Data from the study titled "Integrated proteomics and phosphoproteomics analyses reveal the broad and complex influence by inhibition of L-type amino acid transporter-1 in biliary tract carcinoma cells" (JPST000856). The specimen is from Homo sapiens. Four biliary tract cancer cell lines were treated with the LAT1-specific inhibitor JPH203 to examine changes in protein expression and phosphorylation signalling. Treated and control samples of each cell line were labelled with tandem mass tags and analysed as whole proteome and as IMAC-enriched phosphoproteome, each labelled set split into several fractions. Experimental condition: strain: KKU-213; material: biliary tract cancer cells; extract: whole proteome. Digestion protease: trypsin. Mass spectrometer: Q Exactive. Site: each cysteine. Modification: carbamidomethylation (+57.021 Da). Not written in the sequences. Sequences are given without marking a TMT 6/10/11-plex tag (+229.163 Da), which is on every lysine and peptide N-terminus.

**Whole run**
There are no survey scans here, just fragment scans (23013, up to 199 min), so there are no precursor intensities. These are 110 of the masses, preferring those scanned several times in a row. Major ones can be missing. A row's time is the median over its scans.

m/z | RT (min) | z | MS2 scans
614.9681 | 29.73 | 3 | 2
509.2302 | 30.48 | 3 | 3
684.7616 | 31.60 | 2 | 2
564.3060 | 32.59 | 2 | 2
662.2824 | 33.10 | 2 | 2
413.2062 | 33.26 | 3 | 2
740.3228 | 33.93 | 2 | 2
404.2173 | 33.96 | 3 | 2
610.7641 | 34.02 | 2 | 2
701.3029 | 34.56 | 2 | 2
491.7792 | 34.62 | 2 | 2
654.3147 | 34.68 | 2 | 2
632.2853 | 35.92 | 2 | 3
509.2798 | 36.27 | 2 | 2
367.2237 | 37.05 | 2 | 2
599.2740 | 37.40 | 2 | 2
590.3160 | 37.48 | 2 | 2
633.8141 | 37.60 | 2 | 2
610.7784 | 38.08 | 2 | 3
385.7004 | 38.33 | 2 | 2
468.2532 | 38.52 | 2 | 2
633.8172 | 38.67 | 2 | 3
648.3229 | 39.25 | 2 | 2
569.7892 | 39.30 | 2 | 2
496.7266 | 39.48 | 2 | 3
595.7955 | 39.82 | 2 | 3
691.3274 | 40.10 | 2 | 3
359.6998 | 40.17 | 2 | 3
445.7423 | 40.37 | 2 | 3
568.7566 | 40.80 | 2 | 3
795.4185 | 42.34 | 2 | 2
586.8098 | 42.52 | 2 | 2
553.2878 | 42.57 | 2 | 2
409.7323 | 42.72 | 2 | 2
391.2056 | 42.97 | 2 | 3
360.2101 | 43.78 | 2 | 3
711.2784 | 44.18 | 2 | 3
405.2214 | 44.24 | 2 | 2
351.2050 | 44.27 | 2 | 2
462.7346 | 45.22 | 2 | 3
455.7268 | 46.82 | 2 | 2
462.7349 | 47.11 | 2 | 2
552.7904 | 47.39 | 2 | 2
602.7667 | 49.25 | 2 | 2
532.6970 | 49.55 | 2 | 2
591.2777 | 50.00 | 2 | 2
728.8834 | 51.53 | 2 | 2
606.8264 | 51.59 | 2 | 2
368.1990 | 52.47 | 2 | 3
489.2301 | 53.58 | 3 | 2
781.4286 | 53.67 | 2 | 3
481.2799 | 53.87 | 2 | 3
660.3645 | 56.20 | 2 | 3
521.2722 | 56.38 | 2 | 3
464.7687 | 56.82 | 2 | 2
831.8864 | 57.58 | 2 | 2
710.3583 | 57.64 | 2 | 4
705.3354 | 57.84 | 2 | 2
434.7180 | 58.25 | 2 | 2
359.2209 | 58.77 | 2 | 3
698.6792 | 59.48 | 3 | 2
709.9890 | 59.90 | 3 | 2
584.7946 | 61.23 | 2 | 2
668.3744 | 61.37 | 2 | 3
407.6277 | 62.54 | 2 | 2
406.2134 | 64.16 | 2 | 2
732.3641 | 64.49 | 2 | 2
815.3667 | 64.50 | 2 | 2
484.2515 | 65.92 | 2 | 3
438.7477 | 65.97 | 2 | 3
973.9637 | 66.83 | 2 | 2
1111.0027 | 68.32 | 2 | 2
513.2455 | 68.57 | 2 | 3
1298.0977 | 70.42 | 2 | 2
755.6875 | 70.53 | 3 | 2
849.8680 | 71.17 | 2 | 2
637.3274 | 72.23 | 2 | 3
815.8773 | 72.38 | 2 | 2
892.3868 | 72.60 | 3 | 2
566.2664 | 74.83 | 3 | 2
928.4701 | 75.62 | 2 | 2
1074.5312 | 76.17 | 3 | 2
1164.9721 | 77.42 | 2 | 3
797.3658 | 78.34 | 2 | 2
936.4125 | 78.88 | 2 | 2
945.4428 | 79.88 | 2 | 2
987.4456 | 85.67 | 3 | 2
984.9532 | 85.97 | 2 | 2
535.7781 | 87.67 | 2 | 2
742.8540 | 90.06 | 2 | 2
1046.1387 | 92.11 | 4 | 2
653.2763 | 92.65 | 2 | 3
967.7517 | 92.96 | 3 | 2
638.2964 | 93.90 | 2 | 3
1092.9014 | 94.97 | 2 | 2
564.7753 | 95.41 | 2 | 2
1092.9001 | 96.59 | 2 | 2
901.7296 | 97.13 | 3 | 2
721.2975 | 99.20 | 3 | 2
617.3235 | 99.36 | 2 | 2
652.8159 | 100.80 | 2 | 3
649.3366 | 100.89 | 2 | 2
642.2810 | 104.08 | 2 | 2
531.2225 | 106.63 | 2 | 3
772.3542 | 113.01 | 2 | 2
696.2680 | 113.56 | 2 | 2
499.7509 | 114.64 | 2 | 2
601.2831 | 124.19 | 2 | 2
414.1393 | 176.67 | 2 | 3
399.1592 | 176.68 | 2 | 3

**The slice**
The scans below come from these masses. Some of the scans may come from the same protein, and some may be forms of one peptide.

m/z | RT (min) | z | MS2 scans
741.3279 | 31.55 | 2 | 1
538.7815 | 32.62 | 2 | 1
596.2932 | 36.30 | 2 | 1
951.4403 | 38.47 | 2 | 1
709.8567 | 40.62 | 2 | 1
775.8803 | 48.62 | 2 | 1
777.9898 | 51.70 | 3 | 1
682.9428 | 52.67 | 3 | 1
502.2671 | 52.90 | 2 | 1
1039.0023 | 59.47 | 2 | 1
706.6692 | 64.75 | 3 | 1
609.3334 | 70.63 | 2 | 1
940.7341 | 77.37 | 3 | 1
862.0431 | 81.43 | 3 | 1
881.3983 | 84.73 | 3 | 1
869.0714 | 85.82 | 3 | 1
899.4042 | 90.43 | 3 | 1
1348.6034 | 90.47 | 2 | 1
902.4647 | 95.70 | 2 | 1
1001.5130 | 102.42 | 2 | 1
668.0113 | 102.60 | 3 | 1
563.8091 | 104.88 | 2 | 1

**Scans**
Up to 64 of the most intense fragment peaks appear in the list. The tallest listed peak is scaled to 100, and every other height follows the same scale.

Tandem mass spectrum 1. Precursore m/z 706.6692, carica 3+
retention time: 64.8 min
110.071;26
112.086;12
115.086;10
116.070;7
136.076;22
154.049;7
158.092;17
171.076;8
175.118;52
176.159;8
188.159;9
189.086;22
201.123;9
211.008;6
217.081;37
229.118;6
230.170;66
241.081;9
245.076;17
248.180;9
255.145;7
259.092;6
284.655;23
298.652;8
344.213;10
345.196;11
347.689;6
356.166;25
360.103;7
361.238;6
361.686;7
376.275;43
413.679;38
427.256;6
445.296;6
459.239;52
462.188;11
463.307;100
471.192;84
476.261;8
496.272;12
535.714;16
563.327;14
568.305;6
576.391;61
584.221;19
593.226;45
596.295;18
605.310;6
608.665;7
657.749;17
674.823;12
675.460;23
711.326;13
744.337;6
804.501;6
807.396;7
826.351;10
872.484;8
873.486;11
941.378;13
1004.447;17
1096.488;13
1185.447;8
Sequence: NDHDDDEDEEVISK
Confidence: confident, 99%
Not ruled out: none close
From: General transcription factor 3C polypeptide 1 (GTF3C1, Q12789)
Fragment ions:
m/z 110.071: imm. H
m/z 201.123: int IS
m/z 217.081: int DE-CO
m/z 229.118: int EV
m/z 230.170: intact tag
m/z 241.081: int EE-H2O
m/z 245.076: int DE
m/z 259.092: int EE
m/z 298.652: b3++
m/z 344.213: b1+
m/z 356.166: b4++
m/z 360.103: int DDE
m/z 376.275: y1+
m/z 413.679: b5++
m/z 445.296: y2-H2O+
m/z 459.239: b2+
m/z 462.188: b6-H2O++
m/z 463.307: y2+
m/z 471.192: b6++
m/z 535.714: b7++
m/z 568.305: a3+
m/z 576.391: y3+
m/z 584.221: b8-H2O++
m/z 593.226: b8++
m/z 596.295: b3+
m/z 657.749: b9++
m/z 675.460: y4+
m/z 711.326: b4+
m/z 804.501: y5+
m/z 826.351: b5+
m/z 941.378: b6+
m/z 1185.447: b8+

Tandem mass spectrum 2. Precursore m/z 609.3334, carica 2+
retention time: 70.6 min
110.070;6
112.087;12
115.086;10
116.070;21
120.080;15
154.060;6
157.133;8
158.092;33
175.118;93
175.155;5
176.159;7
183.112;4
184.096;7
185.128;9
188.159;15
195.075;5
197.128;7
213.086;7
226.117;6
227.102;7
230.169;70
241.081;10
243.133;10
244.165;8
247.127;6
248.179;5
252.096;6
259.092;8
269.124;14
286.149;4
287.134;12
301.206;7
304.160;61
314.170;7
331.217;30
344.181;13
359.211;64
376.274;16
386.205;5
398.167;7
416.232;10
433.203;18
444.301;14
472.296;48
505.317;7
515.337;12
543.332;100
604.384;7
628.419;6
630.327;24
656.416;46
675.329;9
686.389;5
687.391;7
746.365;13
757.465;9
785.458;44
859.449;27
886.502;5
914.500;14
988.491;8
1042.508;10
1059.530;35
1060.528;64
Sequence: ELALEEER
Confidence: confident, 99%
Not ruled out: none close
From: Beclin-1 (BECN1, Q14457)
Fragment ions:
m/z 112.087: imm. R-NH3
m/z 157.133: int LA-CO
m/z 158.092: y1-NH3+
m/z 175.118: y1+
m/z 185.128: int LA
m/z 230.169: intact tag
m/z 241.081: int EE-H2O
m/z 243.133: int LE
m/z 259.092: int EE
m/z 286.149: y2-H2O+
m/z 287.134: y2-NH3+
m/z 304.160: y2+
m/z 314.170: int ALE
m/z 331.217: a1+
m/z 359.211: b1+
m/z 433.203: y3+
m/z 444.301: a2+
m/z 472.296: b2+
m/z 515.337: a3+
m/z 543.332: b3+
m/z 628.419: a4+
m/z 656.416: b4+
m/z 675.329: y5+
m/z 746.365: y6+
m/z 757.465: a5+
m/z 785.458: b5+
m/z 859.449: y7+
m/z 886.502: a6+
m/z 914.500: b6+

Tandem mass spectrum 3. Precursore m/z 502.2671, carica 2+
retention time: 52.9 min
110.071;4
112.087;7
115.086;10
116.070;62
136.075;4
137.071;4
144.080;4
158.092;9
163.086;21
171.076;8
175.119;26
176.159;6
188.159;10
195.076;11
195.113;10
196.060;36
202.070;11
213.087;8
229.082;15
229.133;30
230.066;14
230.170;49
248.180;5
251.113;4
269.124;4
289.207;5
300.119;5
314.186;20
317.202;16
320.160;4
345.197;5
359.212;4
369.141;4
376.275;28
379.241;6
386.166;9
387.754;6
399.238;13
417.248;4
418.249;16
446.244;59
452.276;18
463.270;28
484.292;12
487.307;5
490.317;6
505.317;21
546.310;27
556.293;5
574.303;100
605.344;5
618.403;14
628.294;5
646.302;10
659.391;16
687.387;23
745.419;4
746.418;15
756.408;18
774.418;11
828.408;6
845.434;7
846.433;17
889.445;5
Sequence: SEQLSNP
Confidence: confident, 99%
Not ruled out: none close
From: Histone deacetylase 2 (HDAC2, Q92769)
Fragment ions:
m/z 116.070: y1+
m/z 213.087: y2-NH3+
m/z 230.170: intact tag
m/z 289.207: a1+
m/z 300.119: y3-NH3+
m/z 317.202: b1+
m/z 418.249: a2+
m/z 446.244: b2+
m/z 546.310: a3+
m/z 556.293: b3-H2O+
m/z 574.303: b3+
m/z 659.391: a4+
m/z 687.387: b4+
m/z 756.408: b5-H2O+
m/z 774.418: b5+

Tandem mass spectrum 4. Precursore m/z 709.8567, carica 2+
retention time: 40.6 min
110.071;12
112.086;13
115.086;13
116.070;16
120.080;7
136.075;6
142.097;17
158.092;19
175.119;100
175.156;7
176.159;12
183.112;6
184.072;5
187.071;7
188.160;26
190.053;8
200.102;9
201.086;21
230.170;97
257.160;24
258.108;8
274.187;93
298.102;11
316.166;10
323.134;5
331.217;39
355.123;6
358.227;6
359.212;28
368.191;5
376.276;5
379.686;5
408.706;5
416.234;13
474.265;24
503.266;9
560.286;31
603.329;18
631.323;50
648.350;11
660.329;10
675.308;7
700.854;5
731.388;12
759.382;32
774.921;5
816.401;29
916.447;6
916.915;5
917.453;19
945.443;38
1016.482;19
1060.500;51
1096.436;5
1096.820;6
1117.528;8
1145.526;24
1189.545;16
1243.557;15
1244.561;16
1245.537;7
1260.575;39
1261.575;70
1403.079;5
Sequence: EGSGAQGEAEVR
Confidence: confident, 99%
Not ruled out: none close
From: Trinucleotide repeat-containing gene 18 protein (TNRC18, O15417)
Fragment ions:
m/z 112.086: imm. R-NH3
m/z 158.092: y1-NH3+
m/z 175.119: y1+
m/z 187.071: int GE
m/z 200.102: int AQ
m/z 201.086: int EA
m/z 230.170: intact tag
m/z 257.160: y2-NH3+
m/z 258.108: int GEA
m/z 274.187: y2+
m/z 331.217: a1+
m/z 359.212: b1+
m/z 416.234: b2+
m/z 474.265: y4+
m/z 503.266: b3+
m/z 560.286: b4+
m/z 603.329: a5+
m/z 631.323: b5+
m/z 660.329: y6+
m/z 700.854: parent-H2O++
m/z 731.388: a6+
m/z 759.382: b6+
m/z 816.401: b7+
m/z 916.447: y9+
m/z 917.453: a8+
m/z 945.443: b8+
m/z 1016.482: b9+
m/z 1060.500: y11+
m/z 1117.528: a10+
m/z 1145.526: b10+

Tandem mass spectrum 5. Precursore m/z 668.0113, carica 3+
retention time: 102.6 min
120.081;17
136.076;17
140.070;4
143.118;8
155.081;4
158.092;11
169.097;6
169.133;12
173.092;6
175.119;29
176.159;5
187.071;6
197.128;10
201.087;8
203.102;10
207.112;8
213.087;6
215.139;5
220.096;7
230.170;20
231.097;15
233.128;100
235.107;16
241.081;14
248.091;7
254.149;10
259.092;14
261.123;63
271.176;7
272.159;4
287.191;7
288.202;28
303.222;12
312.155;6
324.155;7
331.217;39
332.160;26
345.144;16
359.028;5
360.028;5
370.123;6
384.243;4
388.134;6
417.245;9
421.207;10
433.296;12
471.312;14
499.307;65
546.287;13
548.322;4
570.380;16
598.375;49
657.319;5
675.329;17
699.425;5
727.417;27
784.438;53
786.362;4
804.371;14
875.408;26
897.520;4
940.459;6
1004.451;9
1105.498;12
Sequence: TPAVEGLTEAEEEELR
Confidence: confident, 99%
Not ruled out: none close
From: Tumor protein D54 (TPD52L2, O43399)
Fragment ions:
m/z 158.092: y1-NH3+
m/z 169.097: int PA
m/z 173.092: int EA-CO
m/z 175.119: y1+
m/z 187.071: int EG
m/z 197.128: int LT-H2O
m/z 201.087: int EA
m/z 203.102: int TE-CO
m/z 213.087: int TE-H2O
m/z 215.139: int LT
m/z 230.170: intact tag
m/z 231.097: int TE
m/z 241.081: int EE-H2O
m/z 254.149: int GLT-H2O
m/z 259.092: int EE
m/z 271.176: y2-NH3+
m/z 272.159: int GLT
m/z 288.202: y2+
m/z 303.222: a1+
m/z 331.217: b1+
m/z 370.123: int EEE-H2O
m/z 388.134: int EEE
m/z 417.245: y3+
m/z 471.312: a3+
m/z 499.307: b3+
m/z 546.287: y4+
m/z 570.380: a4+
m/z 598.375: b4+
m/z 657.319: y5-H2O+
m/z 675.329: y5+
m/z 699.425: a5+
m/z 727.417: b5+
m/z 784.438: b6+
m/z 786.362: y6-H2O+
m/z 804.371: y6+
m/z 875.408: y7+
m/z 897.520: b7+
m/z 1004.451: y8+
m/z 1105.498: y9+

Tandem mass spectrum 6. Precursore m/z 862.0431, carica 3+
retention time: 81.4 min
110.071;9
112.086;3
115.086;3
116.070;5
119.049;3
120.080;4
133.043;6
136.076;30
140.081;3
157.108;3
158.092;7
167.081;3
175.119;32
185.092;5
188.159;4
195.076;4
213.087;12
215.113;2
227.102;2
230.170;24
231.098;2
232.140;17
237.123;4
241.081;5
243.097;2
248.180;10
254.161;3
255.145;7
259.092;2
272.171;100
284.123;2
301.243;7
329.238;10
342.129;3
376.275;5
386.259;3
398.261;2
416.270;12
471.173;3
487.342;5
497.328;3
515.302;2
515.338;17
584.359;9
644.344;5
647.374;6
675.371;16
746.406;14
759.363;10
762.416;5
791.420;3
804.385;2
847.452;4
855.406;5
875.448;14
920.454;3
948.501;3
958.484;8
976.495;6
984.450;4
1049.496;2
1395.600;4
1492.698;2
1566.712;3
Sequence: VSVCAETYNPDEEEEDTDPR
Confidence: fairly confident, 90%
Not ruled out: none close
From: cAMP-dependent protein kinase type II-alpha regulatory subunit (PRKAR2A, P13861)
Fragment ions:
m/z 112.086: imm. R-NH3
m/z 133.043: imm. C(cam)
m/z 136.076: imm. Y
m/z 157.108: y1-H2O+
m/z 158.092: y1-NH3+
m/z 175.119: y1+
m/z 185.092: int PD-CO
m/z 213.087: int PD
m/z 230.170: intact tag
m/z 231.098: int ET
m/z 241.081: int EE-H2O
m/z 254.161: y2-H2O+
m/z 255.145: y2-NH3+
m/z 259.092: int EE
m/z 272.171: y2+
m/z 301.243: a1+
m/z 329.238: b1+
m/z 342.129: int PDE
m/z 398.261: b2-H2O+
m/z 416.270: b2+
m/z 471.173: int PDEE
m/z 487.342: a3+
m/z 497.328: b3-H2O+
m/z 515.338: b3+
m/z 647.374: a4+
m/z 675.371: b4+
m/z 746.406: b5+
m/z 847.452: a6+
m/z 875.448: b6+
m/z 948.501: a7+
m/z 958.484: b7-H2O+
m/z 976.495: b7+

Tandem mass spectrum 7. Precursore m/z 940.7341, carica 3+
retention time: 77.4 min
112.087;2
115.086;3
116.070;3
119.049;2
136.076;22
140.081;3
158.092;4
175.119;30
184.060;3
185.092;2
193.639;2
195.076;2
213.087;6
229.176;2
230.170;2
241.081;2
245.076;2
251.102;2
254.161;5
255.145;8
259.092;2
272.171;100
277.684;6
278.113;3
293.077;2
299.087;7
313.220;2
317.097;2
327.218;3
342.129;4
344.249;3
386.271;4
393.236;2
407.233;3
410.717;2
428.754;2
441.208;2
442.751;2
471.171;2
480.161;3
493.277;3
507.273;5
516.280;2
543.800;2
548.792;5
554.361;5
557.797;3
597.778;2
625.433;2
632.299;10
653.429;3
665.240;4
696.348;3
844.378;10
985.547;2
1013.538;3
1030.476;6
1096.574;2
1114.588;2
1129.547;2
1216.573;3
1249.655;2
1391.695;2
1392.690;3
Sequence: RVS[Phospho]VCAETYNPDEEEEDTDPR
Confidence: confident, 99%
Not ruled out: none close
From: cAMP-dependent protein kinase type II-alpha regulatory subunit (PRKAR2A, P13861)
Fragment ions:
m/z 112.087: imm. R-NH3
m/z 136.076: imm. Y
m/z 158.092: y1-NH3+
m/z 175.119: y1+
m/z 185.092: int PD-CO
m/z 193.639: b1++
m/z 213.087: int PD
m/z 230.170: intact tag
m/z 241.081: int EE-H2O
m/z 245.076: int DE
m/z 254.161: y2-H2O+
m/z 255.145: y2-NH3+
m/z 259.092: int EE
m/z 272.171: y2+
m/z 277.684: b3-H3PO4++
m/z 278.113: int YN
m/z 327.218: b4-H3PO4++
m/z 342.129: int PDE
m/z 386.271: b1+
m/z 407.233: b5-H3PO4++
m/z 442.751: b6-H3PO4++
m/z 471.171: int PDEE
m/z 507.273: b7-H3PO4++
m/z 554.361: b3-H3PO4+
m/z 557.797: b8-H3PO4++
m/z 597.778: b8-H2O++
m/z 653.429: b4-H3PO4+
m/z 696.348: b10-H3PO4++
m/z 1013.538: b7-H3PO4+
m/z 1114.588: b8-H3PO4+
m/z 1391.695: b10-H3PO4+
m/z 1392.690: b10-H3PO4+ 13C

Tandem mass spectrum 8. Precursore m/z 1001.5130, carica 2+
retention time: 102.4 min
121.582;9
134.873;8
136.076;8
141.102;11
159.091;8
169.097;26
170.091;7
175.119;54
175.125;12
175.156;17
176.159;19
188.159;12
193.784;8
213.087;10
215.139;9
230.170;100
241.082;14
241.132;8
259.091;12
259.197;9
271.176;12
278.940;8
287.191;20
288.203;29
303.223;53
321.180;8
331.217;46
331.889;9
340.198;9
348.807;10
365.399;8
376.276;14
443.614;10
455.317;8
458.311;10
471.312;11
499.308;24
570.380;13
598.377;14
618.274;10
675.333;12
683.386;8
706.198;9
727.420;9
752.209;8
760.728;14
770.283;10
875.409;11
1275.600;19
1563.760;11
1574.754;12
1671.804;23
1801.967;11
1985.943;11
Same neutral mass as scan 5, in a different charge state and at about the same time. Recurring here: that scan's b1+, b3+, b4+, b5+, y1+, y2+, y5+ and y7+.
Sequence: TPAVEGLTEAEEEELR
Confidence: confident, 99%
Not ruled out: none close
From: Tumor protein D54 (TPD52L2, O43399)
Fragment ions:
m/z 175.119: y1+
m/z 230.170: intact tag
m/z 271.176: y2-NH3+
m/z 288.203: y2+
m/z 303.223: a1+
m/z 331.217: b1+
m/z 471.312: a3+
m/z 499.308: b3+
m/z 570.380: a4+
m/z 598.377: b4+
m/z 675.333: y5+
m/z 727.420: b5+
m/z 875.409: y7+
m/z 1275.600: y11+
m/z 1574.754: y14+
m/z 1671.804: y15+

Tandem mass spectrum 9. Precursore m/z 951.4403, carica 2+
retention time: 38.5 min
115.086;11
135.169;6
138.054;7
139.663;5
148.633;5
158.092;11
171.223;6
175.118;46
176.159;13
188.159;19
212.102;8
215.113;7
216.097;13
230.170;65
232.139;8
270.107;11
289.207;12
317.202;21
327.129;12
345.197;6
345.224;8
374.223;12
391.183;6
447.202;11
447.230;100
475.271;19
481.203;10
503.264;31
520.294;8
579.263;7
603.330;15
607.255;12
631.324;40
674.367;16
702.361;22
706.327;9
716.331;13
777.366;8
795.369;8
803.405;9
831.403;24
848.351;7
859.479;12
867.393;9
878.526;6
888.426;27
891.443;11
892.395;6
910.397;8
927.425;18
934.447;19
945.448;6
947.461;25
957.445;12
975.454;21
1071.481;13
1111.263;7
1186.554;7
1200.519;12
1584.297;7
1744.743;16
Sequence: SGEQAEGSPGGPGDSQGR
Confidence: confident, 99%
Not ruled out: none close
From: Cyclin-dependent kinase inhibitor 1 (CDKN1A, P38936)
Fragment ions:
m/z 158.092: y1-NH3+
m/z 175.118: y1+
m/z 212.102: int PGG
m/z 215.113: y2-NH3+
m/z 216.097: int SQ
m/z 230.170: intact tag
m/z 232.139: y2+
m/z 270.107: int PGD
m/z 289.207: a1+
m/z 317.202: b1+
m/z 327.129: int GPGD
m/z 374.223: b2+
m/z 447.230: y4+
m/z 475.271: a3+
m/z 481.203: int PGGPGD
m/z 503.264: b3+
m/z 603.330: a4+
m/z 631.324: b4+
m/z 674.367: a5+
m/z 702.361: b5+
m/z 716.331: y7+
m/z 803.405: a6+
m/z 831.403: b6+
m/z 888.426: b7+
m/z 910.397: y10-NH3+
m/z 927.425: y10+
m/z 947.461: a8+
m/z 957.445: b8-H2O+
m/z 975.454: b8+
m/z 1071.481: y12+
m/z 1186.554: b11+
m/z 1200.519: y13+

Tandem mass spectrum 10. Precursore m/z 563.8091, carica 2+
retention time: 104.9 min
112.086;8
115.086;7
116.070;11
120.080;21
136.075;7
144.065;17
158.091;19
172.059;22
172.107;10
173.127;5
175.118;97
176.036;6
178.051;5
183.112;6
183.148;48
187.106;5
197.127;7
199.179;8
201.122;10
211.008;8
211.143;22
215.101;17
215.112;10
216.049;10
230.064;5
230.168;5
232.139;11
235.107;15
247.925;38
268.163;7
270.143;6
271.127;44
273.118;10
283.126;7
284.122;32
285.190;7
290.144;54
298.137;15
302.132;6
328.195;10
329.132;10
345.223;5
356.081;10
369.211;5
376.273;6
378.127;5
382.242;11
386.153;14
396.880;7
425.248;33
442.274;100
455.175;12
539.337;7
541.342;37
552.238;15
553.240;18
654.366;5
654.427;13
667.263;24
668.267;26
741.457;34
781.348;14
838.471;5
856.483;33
Sequence: no confident match

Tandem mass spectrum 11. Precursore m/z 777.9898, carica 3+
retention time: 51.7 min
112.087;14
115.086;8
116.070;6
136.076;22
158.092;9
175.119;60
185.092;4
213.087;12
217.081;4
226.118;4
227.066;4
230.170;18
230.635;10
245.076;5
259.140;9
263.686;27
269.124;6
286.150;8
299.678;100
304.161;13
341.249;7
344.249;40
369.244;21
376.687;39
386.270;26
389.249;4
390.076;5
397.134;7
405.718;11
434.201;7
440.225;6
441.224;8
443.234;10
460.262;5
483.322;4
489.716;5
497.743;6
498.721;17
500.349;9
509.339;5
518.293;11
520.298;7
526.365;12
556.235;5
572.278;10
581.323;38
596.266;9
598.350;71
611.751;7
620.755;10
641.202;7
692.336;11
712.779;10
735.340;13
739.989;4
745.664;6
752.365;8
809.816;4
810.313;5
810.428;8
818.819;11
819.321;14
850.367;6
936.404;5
Sequence: RPDPDS[Phospho]DEDEDYERER
Confidence: confident, 99%
Not ruled out: none close
From: Splicing factor 45 (RBM17, Q96I25)
Fragment ions:
m/z 112.087: imm. R-NH3
m/z 136.076: imm. Y
m/z 158.092: y1-NH3+
m/z 175.119: y1+
m/z 185.092: int PD-CO
m/z 213.087: int PD
m/z 217.081: int DE-CO
m/z 227.066: int DE-H2O
m/z 230.170: intact tag
m/z 230.635: y3++
m/z 245.076: int DE
m/z 286.150: y2-H2O+
m/z 299.678: b3++
m/z 304.161: y2+
m/z 376.687: y5++
m/z 386.270: b1+
m/z 405.718: b5++
m/z 434.201: y6++
m/z 440.225: b6-H3PO4++
m/z 443.234: y3-NH3+
m/z 460.262: y3+
m/z 483.322: b2+
m/z 489.716: y7-H2O++
m/z 497.743: b7-H3PO4++
m/z 498.721: y7++
m/z 556.235: y8++
m/z 572.278: y4-NH3+
m/z 581.323: b3-NH3+
m/z 598.350: b3+
m/z 611.751: y9-H2O++
m/z 620.755: y9++
m/z 712.779: y11-H3PO4++
m/z 735.340: y5-NH3+
m/z 752.365: y5+
m/z 810.428: b5+
m/z 818.819: y13-H3PO4++
m/z 819.321: y13-H3PO4++ 13C
m/z 850.367: y6-NH3+

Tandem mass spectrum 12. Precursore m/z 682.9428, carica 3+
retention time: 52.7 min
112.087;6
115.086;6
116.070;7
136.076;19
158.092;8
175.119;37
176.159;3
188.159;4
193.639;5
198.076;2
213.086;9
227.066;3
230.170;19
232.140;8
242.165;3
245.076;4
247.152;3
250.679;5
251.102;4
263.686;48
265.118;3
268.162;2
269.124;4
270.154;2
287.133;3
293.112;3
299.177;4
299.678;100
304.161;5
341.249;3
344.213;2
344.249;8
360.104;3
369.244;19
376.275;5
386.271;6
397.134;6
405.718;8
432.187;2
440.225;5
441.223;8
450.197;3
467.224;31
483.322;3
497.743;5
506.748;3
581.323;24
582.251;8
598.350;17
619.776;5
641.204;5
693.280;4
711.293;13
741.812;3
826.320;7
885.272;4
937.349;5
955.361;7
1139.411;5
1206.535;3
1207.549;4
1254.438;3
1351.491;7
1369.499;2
Compared with scan 11, this peptide measures about 285.14 Da lighter. Recurring here: scan 11's b1+, b2+, b3+, b3++, b5++, y1+ and y2+. Shifted by that mass: scan 11's y5+ to 467.224 (y3+ here).
Sequence: RPDPDS[Phospho]DEDEDYER
Confidence: confident, 99%
Not ruled out: none close
From: Splicing factor 45 (RBM17, Q96I25)
Fragment ions:
m/z 112.087: imm. R-NH3
m/z 136.076: imm. Y
m/z 158.092: y1-NH3+
m/z 175.119: y1+
m/z 193.639: b1++
m/z 213.086: int PD
m/z 227.066: int DE-H2O
m/z 230.170: intact tag
m/z 242.165: b2++
m/z 245.076: int DE
m/z 265.118: int YE-CO
m/z 287.133: y2-NH3+
m/z 293.112: int YE
m/z 299.678: b3++
m/z 304.161: y2+
m/z 360.104: int DED
m/z 386.271: b1+
m/z 405.718: b5++
m/z 440.225: b6-H3PO4++
m/z 450.197: y3-NH3+
m/z 467.224: y3+
m/z 483.322: b2+
m/z 497.743: b7-H3PO4++
m/z 581.323: b3-NH3+
m/z 582.251: y4+
m/z 598.350: b3+
m/z 619.776: b9-H3PO4++
m/z 693.280: y5-H2O+
m/z 711.293: y5+
m/z 741.812: b11-H3PO4++
m/z 826.320: y6+
m/z 937.349: y7-H2O+
m/z 955.361: y7+
m/z 1139.411: y9-H3PO4+
m/z 1254.438: y10-H3PO4+
m/z 1351.491: y11-H3PO4+

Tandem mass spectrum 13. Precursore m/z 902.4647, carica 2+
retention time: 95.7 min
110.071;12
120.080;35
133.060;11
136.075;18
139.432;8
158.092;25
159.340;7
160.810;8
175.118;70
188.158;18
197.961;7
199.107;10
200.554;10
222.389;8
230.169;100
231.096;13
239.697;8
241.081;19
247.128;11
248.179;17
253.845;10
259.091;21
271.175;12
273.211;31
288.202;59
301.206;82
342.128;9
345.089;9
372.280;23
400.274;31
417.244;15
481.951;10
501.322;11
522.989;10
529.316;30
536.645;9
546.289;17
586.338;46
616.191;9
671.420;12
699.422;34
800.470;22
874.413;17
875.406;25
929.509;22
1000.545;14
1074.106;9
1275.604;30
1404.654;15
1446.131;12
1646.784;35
Relative to scan 8, the neutral mass is about 198.10 Da lighter. Shared peaks include scan 8's y1+, y2+, y7+ and y11+. Moved by the same mass: that scan's b3+ to 301.206 (b1+ here), b4+ to 400.274 (b2+ here), b5+ to 529.316 (b3+ here).
Sequence: AVEGLTEAEEEELR
Confidence: confident, 99%
Not ruled out: none close
From: Tumor protein D54 (TPD52L2, O43399)
Fragment ions:
m/z 158.092: y1-NH3+
m/z 175.118: y1+
m/z 230.169: intact tag
m/z 231.096: int TE
m/z 241.081: int EE-H2O
m/z 259.091: int EE
m/z 271.175: y2-NH3+
m/z 273.211: a1+
m/z 288.202: y2+
m/z 301.206: b1+
m/z 372.280: a2+
m/z 400.274: b2+
m/z 417.244: y3+
m/z 501.322: a3+
m/z 529.316: b3+
m/z 546.289: y4+
m/z 586.338: b4+
m/z 699.422: b5+
m/z 800.470: b6+
m/z 875.406: y7+
m/z 929.509: b7+
m/z 1000.545: b8+
m/z 1275.604: y11+
m/z 1404.654: y12+

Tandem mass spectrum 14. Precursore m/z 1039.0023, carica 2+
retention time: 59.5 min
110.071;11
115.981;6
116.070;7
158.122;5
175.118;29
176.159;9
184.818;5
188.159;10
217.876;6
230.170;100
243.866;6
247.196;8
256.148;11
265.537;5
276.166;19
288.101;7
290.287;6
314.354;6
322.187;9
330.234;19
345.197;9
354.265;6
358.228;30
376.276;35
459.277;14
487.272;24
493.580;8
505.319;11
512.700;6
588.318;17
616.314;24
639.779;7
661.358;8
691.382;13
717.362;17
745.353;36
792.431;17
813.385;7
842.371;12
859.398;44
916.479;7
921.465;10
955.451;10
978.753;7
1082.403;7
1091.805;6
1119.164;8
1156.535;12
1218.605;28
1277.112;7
Sequence: QEEENPAEETGEEK
Confidence: confident, 99%
Not ruled out: none close
From: Alpha-endosulfine (ENSA, O43768)
Fragment ions:
m/z 230.170: intact tag
m/z 330.234: a1+
m/z 358.228: b1+
m/z 376.276: y1+
m/z 459.277: a2+
m/z 487.272: b2+
m/z 505.319: y2+
m/z 588.318: a3+
m/z 616.314: b3+
m/z 691.382: y4+
m/z 717.362: a4+
m/z 745.353: b4+
m/z 792.431: y5+
m/z 842.371: b5-NH3+
m/z 859.398: b5+
m/z 921.465: y6+
m/z 1156.535: b8+
m/z 1218.605: y9+

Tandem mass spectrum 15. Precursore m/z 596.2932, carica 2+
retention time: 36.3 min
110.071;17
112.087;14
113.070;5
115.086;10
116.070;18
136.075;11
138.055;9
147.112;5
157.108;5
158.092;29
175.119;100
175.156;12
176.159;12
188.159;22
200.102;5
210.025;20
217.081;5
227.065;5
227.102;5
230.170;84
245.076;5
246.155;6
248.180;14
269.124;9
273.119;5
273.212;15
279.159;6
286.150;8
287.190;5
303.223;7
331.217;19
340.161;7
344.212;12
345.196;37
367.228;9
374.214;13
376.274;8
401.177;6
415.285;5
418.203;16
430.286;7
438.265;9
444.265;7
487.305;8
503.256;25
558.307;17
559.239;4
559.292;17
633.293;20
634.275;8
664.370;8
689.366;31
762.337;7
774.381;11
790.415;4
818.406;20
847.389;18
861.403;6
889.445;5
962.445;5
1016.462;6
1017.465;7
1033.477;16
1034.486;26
Sequence: N[Deamidated]VDTNQDR
Confidence: confident, 98%
Not ruled out: none close
From: Nucleobindin-1 (NUCB1, Q02818)
Fragment ions:
m/z 112.087: imm. R-NH3
m/z 157.108: y1-H2O+
m/z 158.092: y1-NH3+
m/z 175.119: y1+
m/z 230.170: intact tag
m/z 273.119: y2-NH3+
m/z 345.196: b1+
m/z 401.177: y3-NH3+
m/z 418.203: y3+
m/z 444.265: b2+
m/z 559.292: b3+
m/z 633.293: y5+
m/z 774.381: b5+
m/z 847.389: y7+
m/z 1017.465: b7+

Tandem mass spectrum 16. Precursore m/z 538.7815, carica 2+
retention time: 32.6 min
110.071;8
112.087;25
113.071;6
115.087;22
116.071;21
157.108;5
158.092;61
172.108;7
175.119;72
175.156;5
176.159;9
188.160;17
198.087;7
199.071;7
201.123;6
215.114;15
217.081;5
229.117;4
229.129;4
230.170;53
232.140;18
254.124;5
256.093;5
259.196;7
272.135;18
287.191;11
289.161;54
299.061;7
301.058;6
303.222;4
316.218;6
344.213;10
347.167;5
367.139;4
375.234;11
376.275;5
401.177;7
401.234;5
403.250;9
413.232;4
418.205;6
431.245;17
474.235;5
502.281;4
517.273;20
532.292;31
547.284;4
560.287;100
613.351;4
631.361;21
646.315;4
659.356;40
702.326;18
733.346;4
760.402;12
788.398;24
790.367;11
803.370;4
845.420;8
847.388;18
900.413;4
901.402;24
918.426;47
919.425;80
Sequence: GGSEVEGGR
Confidence: confident, 99%
Not ruled out: none close
From: CLIP-associating protein 1 (CLASP1, Q7Z460)
Fragment ions:
m/z 112.087: imm. R-NH3
m/z 157.108: y1-H2O+
m/z 158.092: y1-NH3+
m/z 175.119: y1+
m/z 199.071: int SE-H2O
m/z 201.123: int EV-CO
m/z 215.114: y2-NH3+
m/z 217.081: int SE
m/z 229.117: int EV
m/z 230.170: intact tag
m/z 232.140: y2+
m/z 259.196: a1+
m/z 272.135: y3-NH3+
m/z 287.191: b1+
m/z 289.161: y3+
m/z 316.218: a2+
m/z 344.213: b2+
m/z 401.177: y4-NH3+
m/z 403.250: a3+
m/z 413.232: b3-H2O+
m/z 418.205: y4+
m/z 431.245: b3+
m/z 517.273: y5+
m/z 532.292: a4+
m/z 560.287: b4+
m/z 631.361: a5+
m/z 646.315: y6+
m/z 659.356: b5+
m/z 733.346: y7+
m/z 760.402: a6+
m/z 788.398: b6+
m/z 790.367: y8+
m/z 845.420: b7+

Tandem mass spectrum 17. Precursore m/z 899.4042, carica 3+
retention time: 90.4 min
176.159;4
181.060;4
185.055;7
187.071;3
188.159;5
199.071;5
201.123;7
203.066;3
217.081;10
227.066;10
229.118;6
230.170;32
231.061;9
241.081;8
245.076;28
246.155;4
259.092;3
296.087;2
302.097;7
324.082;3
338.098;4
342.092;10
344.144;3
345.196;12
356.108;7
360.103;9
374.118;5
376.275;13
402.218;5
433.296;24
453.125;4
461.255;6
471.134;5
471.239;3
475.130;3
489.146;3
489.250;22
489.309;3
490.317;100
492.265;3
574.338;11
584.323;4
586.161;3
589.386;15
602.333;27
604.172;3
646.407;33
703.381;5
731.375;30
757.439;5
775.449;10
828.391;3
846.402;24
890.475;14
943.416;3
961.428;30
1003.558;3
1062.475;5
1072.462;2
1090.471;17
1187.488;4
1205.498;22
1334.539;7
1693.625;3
Sequence: DGSLEDDEDEEDDLDEGVGGK
Confidence: confident, 99%
Not ruled out: none close
From: General transcription factor 3C polypeptide 1 (GTF3C1, Q12789)
Fragment ions:
m/z 187.071: int EG
m/z 201.123: int SL
m/z 203.066: int DD-CO
m/z 217.081: int ED-CO
m/z 227.066: int ED-H2O
m/z 229.118: int DL
m/z 230.170: intact tag
m/z 231.061: int DD
m/z 241.081: int EE-H2O
m/z 245.076: int ED
m/z 259.092: int EE
m/z 302.097: int DEG
m/z 342.092: int EDD-H2O
m/z 344.144: int DDL
m/z 345.196: b1+
m/z 356.108: int EDE-H2O
m/z 360.103: int EDD
m/z 374.118: int EDE
m/z 376.275: y1+
m/z 402.218: b2+
m/z 433.296: y2+
m/z 461.255: a3+
m/z 471.239: b3-H2O+
m/z 475.130: int DDED
m/z 489.146: int EDDE
m/z 489.250: b3+
m/z 490.317: y3+
m/z 574.338: a4+
m/z 584.323: b4-H2O+
m/z 589.386: y4+
m/z 602.333: b4+
m/z 646.407: y5+
m/z 703.381: a5+
m/z 731.375: b5+
m/z 757.439: y6-H2O+
m/z 775.449: y6+
m/z 828.391: b6-H2O+
m/z 846.402: b6+
m/z 890.475: y7+
m/z 943.416: b7-H2O+
m/z 961.428: b7+
m/z 1003.558: y8+
m/z 1062.475: a8+
m/z 1072.462: b8-H2O+
m/z 1090.471: b8+
m/z 1187.488: b9-H2O+
m/z 1205.498: b9+
m/z 1334.539: b10+
m/z 1693.625: b13+

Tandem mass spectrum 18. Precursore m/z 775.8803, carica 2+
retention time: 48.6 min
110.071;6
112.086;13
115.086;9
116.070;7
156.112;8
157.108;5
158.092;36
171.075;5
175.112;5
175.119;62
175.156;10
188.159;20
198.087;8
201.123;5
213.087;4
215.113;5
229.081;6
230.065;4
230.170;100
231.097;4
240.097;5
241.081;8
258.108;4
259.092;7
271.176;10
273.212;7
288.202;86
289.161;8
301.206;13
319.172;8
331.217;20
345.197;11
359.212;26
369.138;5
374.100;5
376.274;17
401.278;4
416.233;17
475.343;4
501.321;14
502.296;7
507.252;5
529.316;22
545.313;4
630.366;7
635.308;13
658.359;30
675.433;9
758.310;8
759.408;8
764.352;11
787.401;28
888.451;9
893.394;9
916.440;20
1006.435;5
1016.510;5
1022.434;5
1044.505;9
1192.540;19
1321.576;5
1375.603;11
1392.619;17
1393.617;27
Sequence: EGLEEEQSTSGR
Confidence: confident, 99%
Not ruled out: none close
From: ATP-binding cassette sub-family C member 10 (ABCC10, Q5T3U5)
Fragment ions:
m/z 112.086: imm. R-NH3
m/z 157.108: y1-H2O+
m/z 158.092: y1-NH3+
m/z 175.119: y1+
m/z 215.113: y2-NH3+
m/z 230.170: intact tag
m/z 231.097: int EE-CO
m/z 240.097: int EQ-H2O
m/z 241.081: int EE-H2O
m/z 258.108: int EQ
m/z 259.092: int EE
m/z 319.172: y3+
m/z 331.217: a1+
m/z 359.212: b1+
m/z 416.233: b2+
m/z 501.321: a3+
m/z 507.252: y5+
m/z 529.316: b3+
m/z 630.366: a4+
m/z 635.308: y6+
m/z 658.359: b4+
m/z 759.408: a5+
m/z 764.352: y7+
m/z 787.401: b5+
m/z 888.451: a6+
m/z 893.394: y8+
m/z 916.440: b6+
m/z 1016.510: a7+
m/z 1022.434: y9+
m/z 1044.505: b7+
m/z 1192.540: y11+

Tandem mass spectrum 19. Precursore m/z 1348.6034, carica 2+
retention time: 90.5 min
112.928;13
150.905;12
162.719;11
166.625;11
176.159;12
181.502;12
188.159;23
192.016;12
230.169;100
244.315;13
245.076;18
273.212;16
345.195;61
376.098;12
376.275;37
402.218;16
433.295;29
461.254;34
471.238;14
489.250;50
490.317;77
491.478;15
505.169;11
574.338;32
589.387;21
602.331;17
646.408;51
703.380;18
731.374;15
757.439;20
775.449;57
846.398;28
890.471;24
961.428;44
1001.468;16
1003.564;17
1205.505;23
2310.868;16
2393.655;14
The same neutral mass as scan 17, at another charge and at about the same time. The peaks in common include that scan's y1+, y2+, y3+, y4+, y5+, y6+, y7+ and y8+.
Sequence: DGSLEDDEDEEDDLDEGVGGK
Confidence: confident, 99%
Not ruled out: none close
From: General transcription factor 3C polypeptide 1 (GTF3C1, Q12789)
Fragment ions:
m/z 230.169: intact tag
m/z 245.076: int ED
m/z 345.195: b1+
m/z 376.275: y1+
m/z 402.218: b2+
m/z 433.295: y2+
m/z 461.254: a3+
m/z 471.238: b3-H2O+
m/z 489.250: b3+
m/z 490.317: y3+
m/z 574.338: a4+
m/z 589.387: y4+
m/z 602.331: b4+
m/z 646.408: y5+
m/z 703.380: a5+
m/z 731.374: b5+
m/z 757.439: y6-H2O+
m/z 775.449: y6+
m/z 846.398: b6+
m/z 890.471: y7+
m/z 961.428: b7+
m/z 1003.564: y8+
m/z 1205.505: b9+

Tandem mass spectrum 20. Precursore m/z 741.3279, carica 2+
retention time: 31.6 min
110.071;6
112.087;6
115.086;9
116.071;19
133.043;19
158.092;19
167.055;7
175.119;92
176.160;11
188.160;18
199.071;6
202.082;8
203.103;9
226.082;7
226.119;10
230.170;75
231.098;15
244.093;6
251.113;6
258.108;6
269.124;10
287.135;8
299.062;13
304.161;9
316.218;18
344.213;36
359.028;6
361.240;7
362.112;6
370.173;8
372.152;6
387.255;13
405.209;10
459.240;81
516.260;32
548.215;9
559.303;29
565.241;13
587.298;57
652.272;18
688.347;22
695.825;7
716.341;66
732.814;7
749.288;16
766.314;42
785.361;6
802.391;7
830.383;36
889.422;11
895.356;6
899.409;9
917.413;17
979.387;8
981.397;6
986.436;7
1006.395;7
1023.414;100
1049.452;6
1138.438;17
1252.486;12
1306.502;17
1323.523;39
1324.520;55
Sequence: NDGAENSCTER
Confidence: confident, 99%
Not ruled out: none close
From: General transcription factor 3C polypeptide 5 (GTF3C5, Q9Y5Q8)
Fragment ions:
m/z 112.087: imm. R-NH3
m/z 133.043: imm. C(cam)
m/z 158.092: y1-NH3+
m/z 175.119: y1+
m/z 202.082: int NS
m/z 203.103: int TE-CO
m/z 226.082: int EN-H2O
m/z 230.170: intact tag
m/z 231.098: int TE
m/z 244.093: int EN
m/z 258.108: int GAE
m/z 287.135: y2-NH3+
m/z 304.161: y2+
m/z 316.218: a1+
m/z 344.213: b1+
m/z 362.112: int NSC
m/z 372.152: int GAEN
m/z 405.209: y3+
m/z 459.240: b2+
m/z 516.260: b3+
m/z 548.215: y4-NH3+
m/z 559.303: a4+
m/z 565.241: y4+
m/z 587.298: b4+
m/z 652.272: y5+
m/z 688.347: a5+
m/z 716.341: b5+
m/z 732.814: parent-NH3++
m/z 749.288: y6-NH3+
m/z 766.314: y6+
m/z 802.391: a6+
m/z 830.383: b6+
m/z 889.422: a7+
m/z 895.356: y7+
m/z 899.409: b7-H2O+
m/z 917.413: b7+
m/z 1006.395: y9-NH3+
m/z 1023.414: y9+
m/z 1138.438: y10+

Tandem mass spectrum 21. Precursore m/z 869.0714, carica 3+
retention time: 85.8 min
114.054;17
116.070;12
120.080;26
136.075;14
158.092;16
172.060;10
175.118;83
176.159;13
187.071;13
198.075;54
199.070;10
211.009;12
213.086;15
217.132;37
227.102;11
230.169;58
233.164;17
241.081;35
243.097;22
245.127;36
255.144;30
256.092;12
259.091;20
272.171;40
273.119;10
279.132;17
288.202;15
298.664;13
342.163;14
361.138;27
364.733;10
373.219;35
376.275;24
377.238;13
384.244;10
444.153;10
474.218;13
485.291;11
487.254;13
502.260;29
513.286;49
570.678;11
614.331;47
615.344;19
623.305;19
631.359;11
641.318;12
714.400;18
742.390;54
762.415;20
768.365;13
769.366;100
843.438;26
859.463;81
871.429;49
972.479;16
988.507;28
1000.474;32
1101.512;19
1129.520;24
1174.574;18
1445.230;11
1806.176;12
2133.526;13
Sequence: PGETQEEETNSGEEPFIETPR
Confidence: confident, 99%
Not ruled out: none close
From: Beclin-1 (BECN1, Q14457)
Fragment ions:
m/z 120.080: imm. F
m/z 158.092: y1-NH3+
m/z 175.118: y1+
m/z 187.071: int GE
m/z 217.132: int PF-CO
m/z 227.102: int EP
m/z 230.169: intact tag
m/z 241.081: int EE-H2O
m/z 245.127: int PF
m/z 255.144: y2-NH3+
m/z 259.091: int EE
m/z 272.171: y2+
m/z 373.219: y3+
m/z 384.244: b2+
m/z 485.291: a3+
m/z 487.254: int EPFI
m/z 502.260: y4+
m/z 513.286: b3+
m/z 614.331: b4+
m/z 615.344: y5+
m/z 714.400: a5+
m/z 742.390: b5+
m/z 762.415: y6+
m/z 843.438: a6+
m/z 859.463: y7+
m/z 871.429: b6+
m/z 972.479: a7+
m/z 988.507: y8+
m/z 1000.474: b7+
m/z 1129.520: b8+
m/z 1174.574: y10+

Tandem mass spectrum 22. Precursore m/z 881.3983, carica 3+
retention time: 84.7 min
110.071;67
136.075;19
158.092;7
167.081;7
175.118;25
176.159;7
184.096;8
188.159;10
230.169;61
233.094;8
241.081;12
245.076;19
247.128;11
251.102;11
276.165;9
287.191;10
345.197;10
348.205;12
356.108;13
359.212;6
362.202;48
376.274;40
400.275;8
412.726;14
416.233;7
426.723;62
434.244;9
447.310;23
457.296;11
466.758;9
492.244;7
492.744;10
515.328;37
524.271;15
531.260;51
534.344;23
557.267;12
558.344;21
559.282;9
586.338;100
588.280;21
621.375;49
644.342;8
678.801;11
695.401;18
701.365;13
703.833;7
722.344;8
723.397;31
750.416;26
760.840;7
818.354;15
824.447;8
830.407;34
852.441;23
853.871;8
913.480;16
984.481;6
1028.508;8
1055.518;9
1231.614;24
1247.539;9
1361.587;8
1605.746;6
Sequence: GLGEHEMEEDEEDYESSAK
Confidence: confident, 99%
Not ruled out: none close
From: Leucyl-cystinyl aminopeptidase (LNPEP, Q9UIQ6)
Fragment ions:
m/z 110.071: imm. H
m/z 136.075: imm. Y
m/z 230.169: intact tag
m/z 245.076: int ED
m/z 287.191: b1+
m/z 362.202: b5++
m/z 376.274: y1+
m/z 400.275: b2+
m/z 426.723: b6++
m/z 447.310: y2+
m/z 457.296: b3+
m/z 492.244: b7++
m/z 534.344: y3+
m/z 558.344: a4+
m/z 586.338: b4+
m/z 621.375: y4+
m/z 678.801: b10++
m/z 695.401: a5+
m/z 723.397: b5+
m/z 750.416: y5+
m/z 824.447: a6+
m/z 852.441: b6+
m/z 913.480: y6+
m/z 1028.508: y7+

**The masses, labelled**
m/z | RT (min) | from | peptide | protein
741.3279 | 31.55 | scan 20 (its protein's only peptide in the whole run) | NDGAENSCTER | GTF3C5 (rests on one peptide)
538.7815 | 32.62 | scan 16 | GGSEVEGGR | CLASP1
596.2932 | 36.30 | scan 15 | N[Deamidated]VDTNQDR | NUCB1
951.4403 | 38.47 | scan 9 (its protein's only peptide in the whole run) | SGEQAEGSPGGPGDSQGR | CDKN1A (rests on one peptide)
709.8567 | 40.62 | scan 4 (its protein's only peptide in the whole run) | EGSGAQGEAEVR | TNRC18 (rests on one peptide)
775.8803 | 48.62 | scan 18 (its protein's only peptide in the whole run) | EGLEEEQSTSGR | ABCC10 (rests on one peptide)
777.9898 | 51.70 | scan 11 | RPDPDS[Phospho]DEDEDYERER | RBM17
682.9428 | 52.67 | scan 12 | RPDPDS[Phospho]DEDEDYER | RBM17
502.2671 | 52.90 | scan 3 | SEQLSNP | HDAC2
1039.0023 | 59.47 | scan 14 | QEEENPAEETGEEK | ENSA
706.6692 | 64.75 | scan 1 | NDHDDDEDEEVISK | GTF3C1
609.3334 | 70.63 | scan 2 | ELALEEER | BECN1
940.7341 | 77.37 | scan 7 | RVS[Phospho]VCAETYNPDEEEEDTDPR | PRKAR2A
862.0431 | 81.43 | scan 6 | VSVCAETYNPDEEEEDTDPR | PRKAR2A
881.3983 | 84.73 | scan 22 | GLGEHEMEEDEEDYESSAK | LNPEP
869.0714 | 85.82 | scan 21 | PGETQEEETNSGEEPFIETPR | BECN1
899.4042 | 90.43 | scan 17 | DGSLEDDEDEEDDLDEGVGGK | GTF3C1
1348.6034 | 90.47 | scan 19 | DGSLEDDEDEEDDLDEGVGGK | GTF3C1
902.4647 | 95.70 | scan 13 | AVEGLTEAEEEELR | TPD52L2
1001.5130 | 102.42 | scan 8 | TPAVEGLTEAEEEELR | TPD52L2
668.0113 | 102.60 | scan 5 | TPAVEGLTEAEEEELR | TPD52L2
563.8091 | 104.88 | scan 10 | unknown | -

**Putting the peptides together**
- Scans 1, 17 and 19: 2 peptides of General transcription factor 3C polypeptide 1 (GTF3C1, Q12789). These scans cover residues 342-355 and 1609-1629 of its 2109 residues.
- Scans 2 and 21: 2 peptides of Beclin-1 (BECN1, Q14457). These scans cover residues 54-74 and 186-193 of its 450 residues.
- Scans 5, 8 and 13: 2 peptides of Tumor protein D54 (TPD52L2, O43399). These scans cover residues 35-50 of its 206 residues.
- Scans 6 and 7: 2 peptides of cAMP-dependent protein kinase type II-alpha regulatory subunit (PRKAR2A, P13861). These scans cover residues 97-117 of its 404 residues.
- Scans 11 and 12: 2 peptides of Splicing factor 45 (RBM17, Q96I25). These scans cover residues 150-165 of its 401 residues.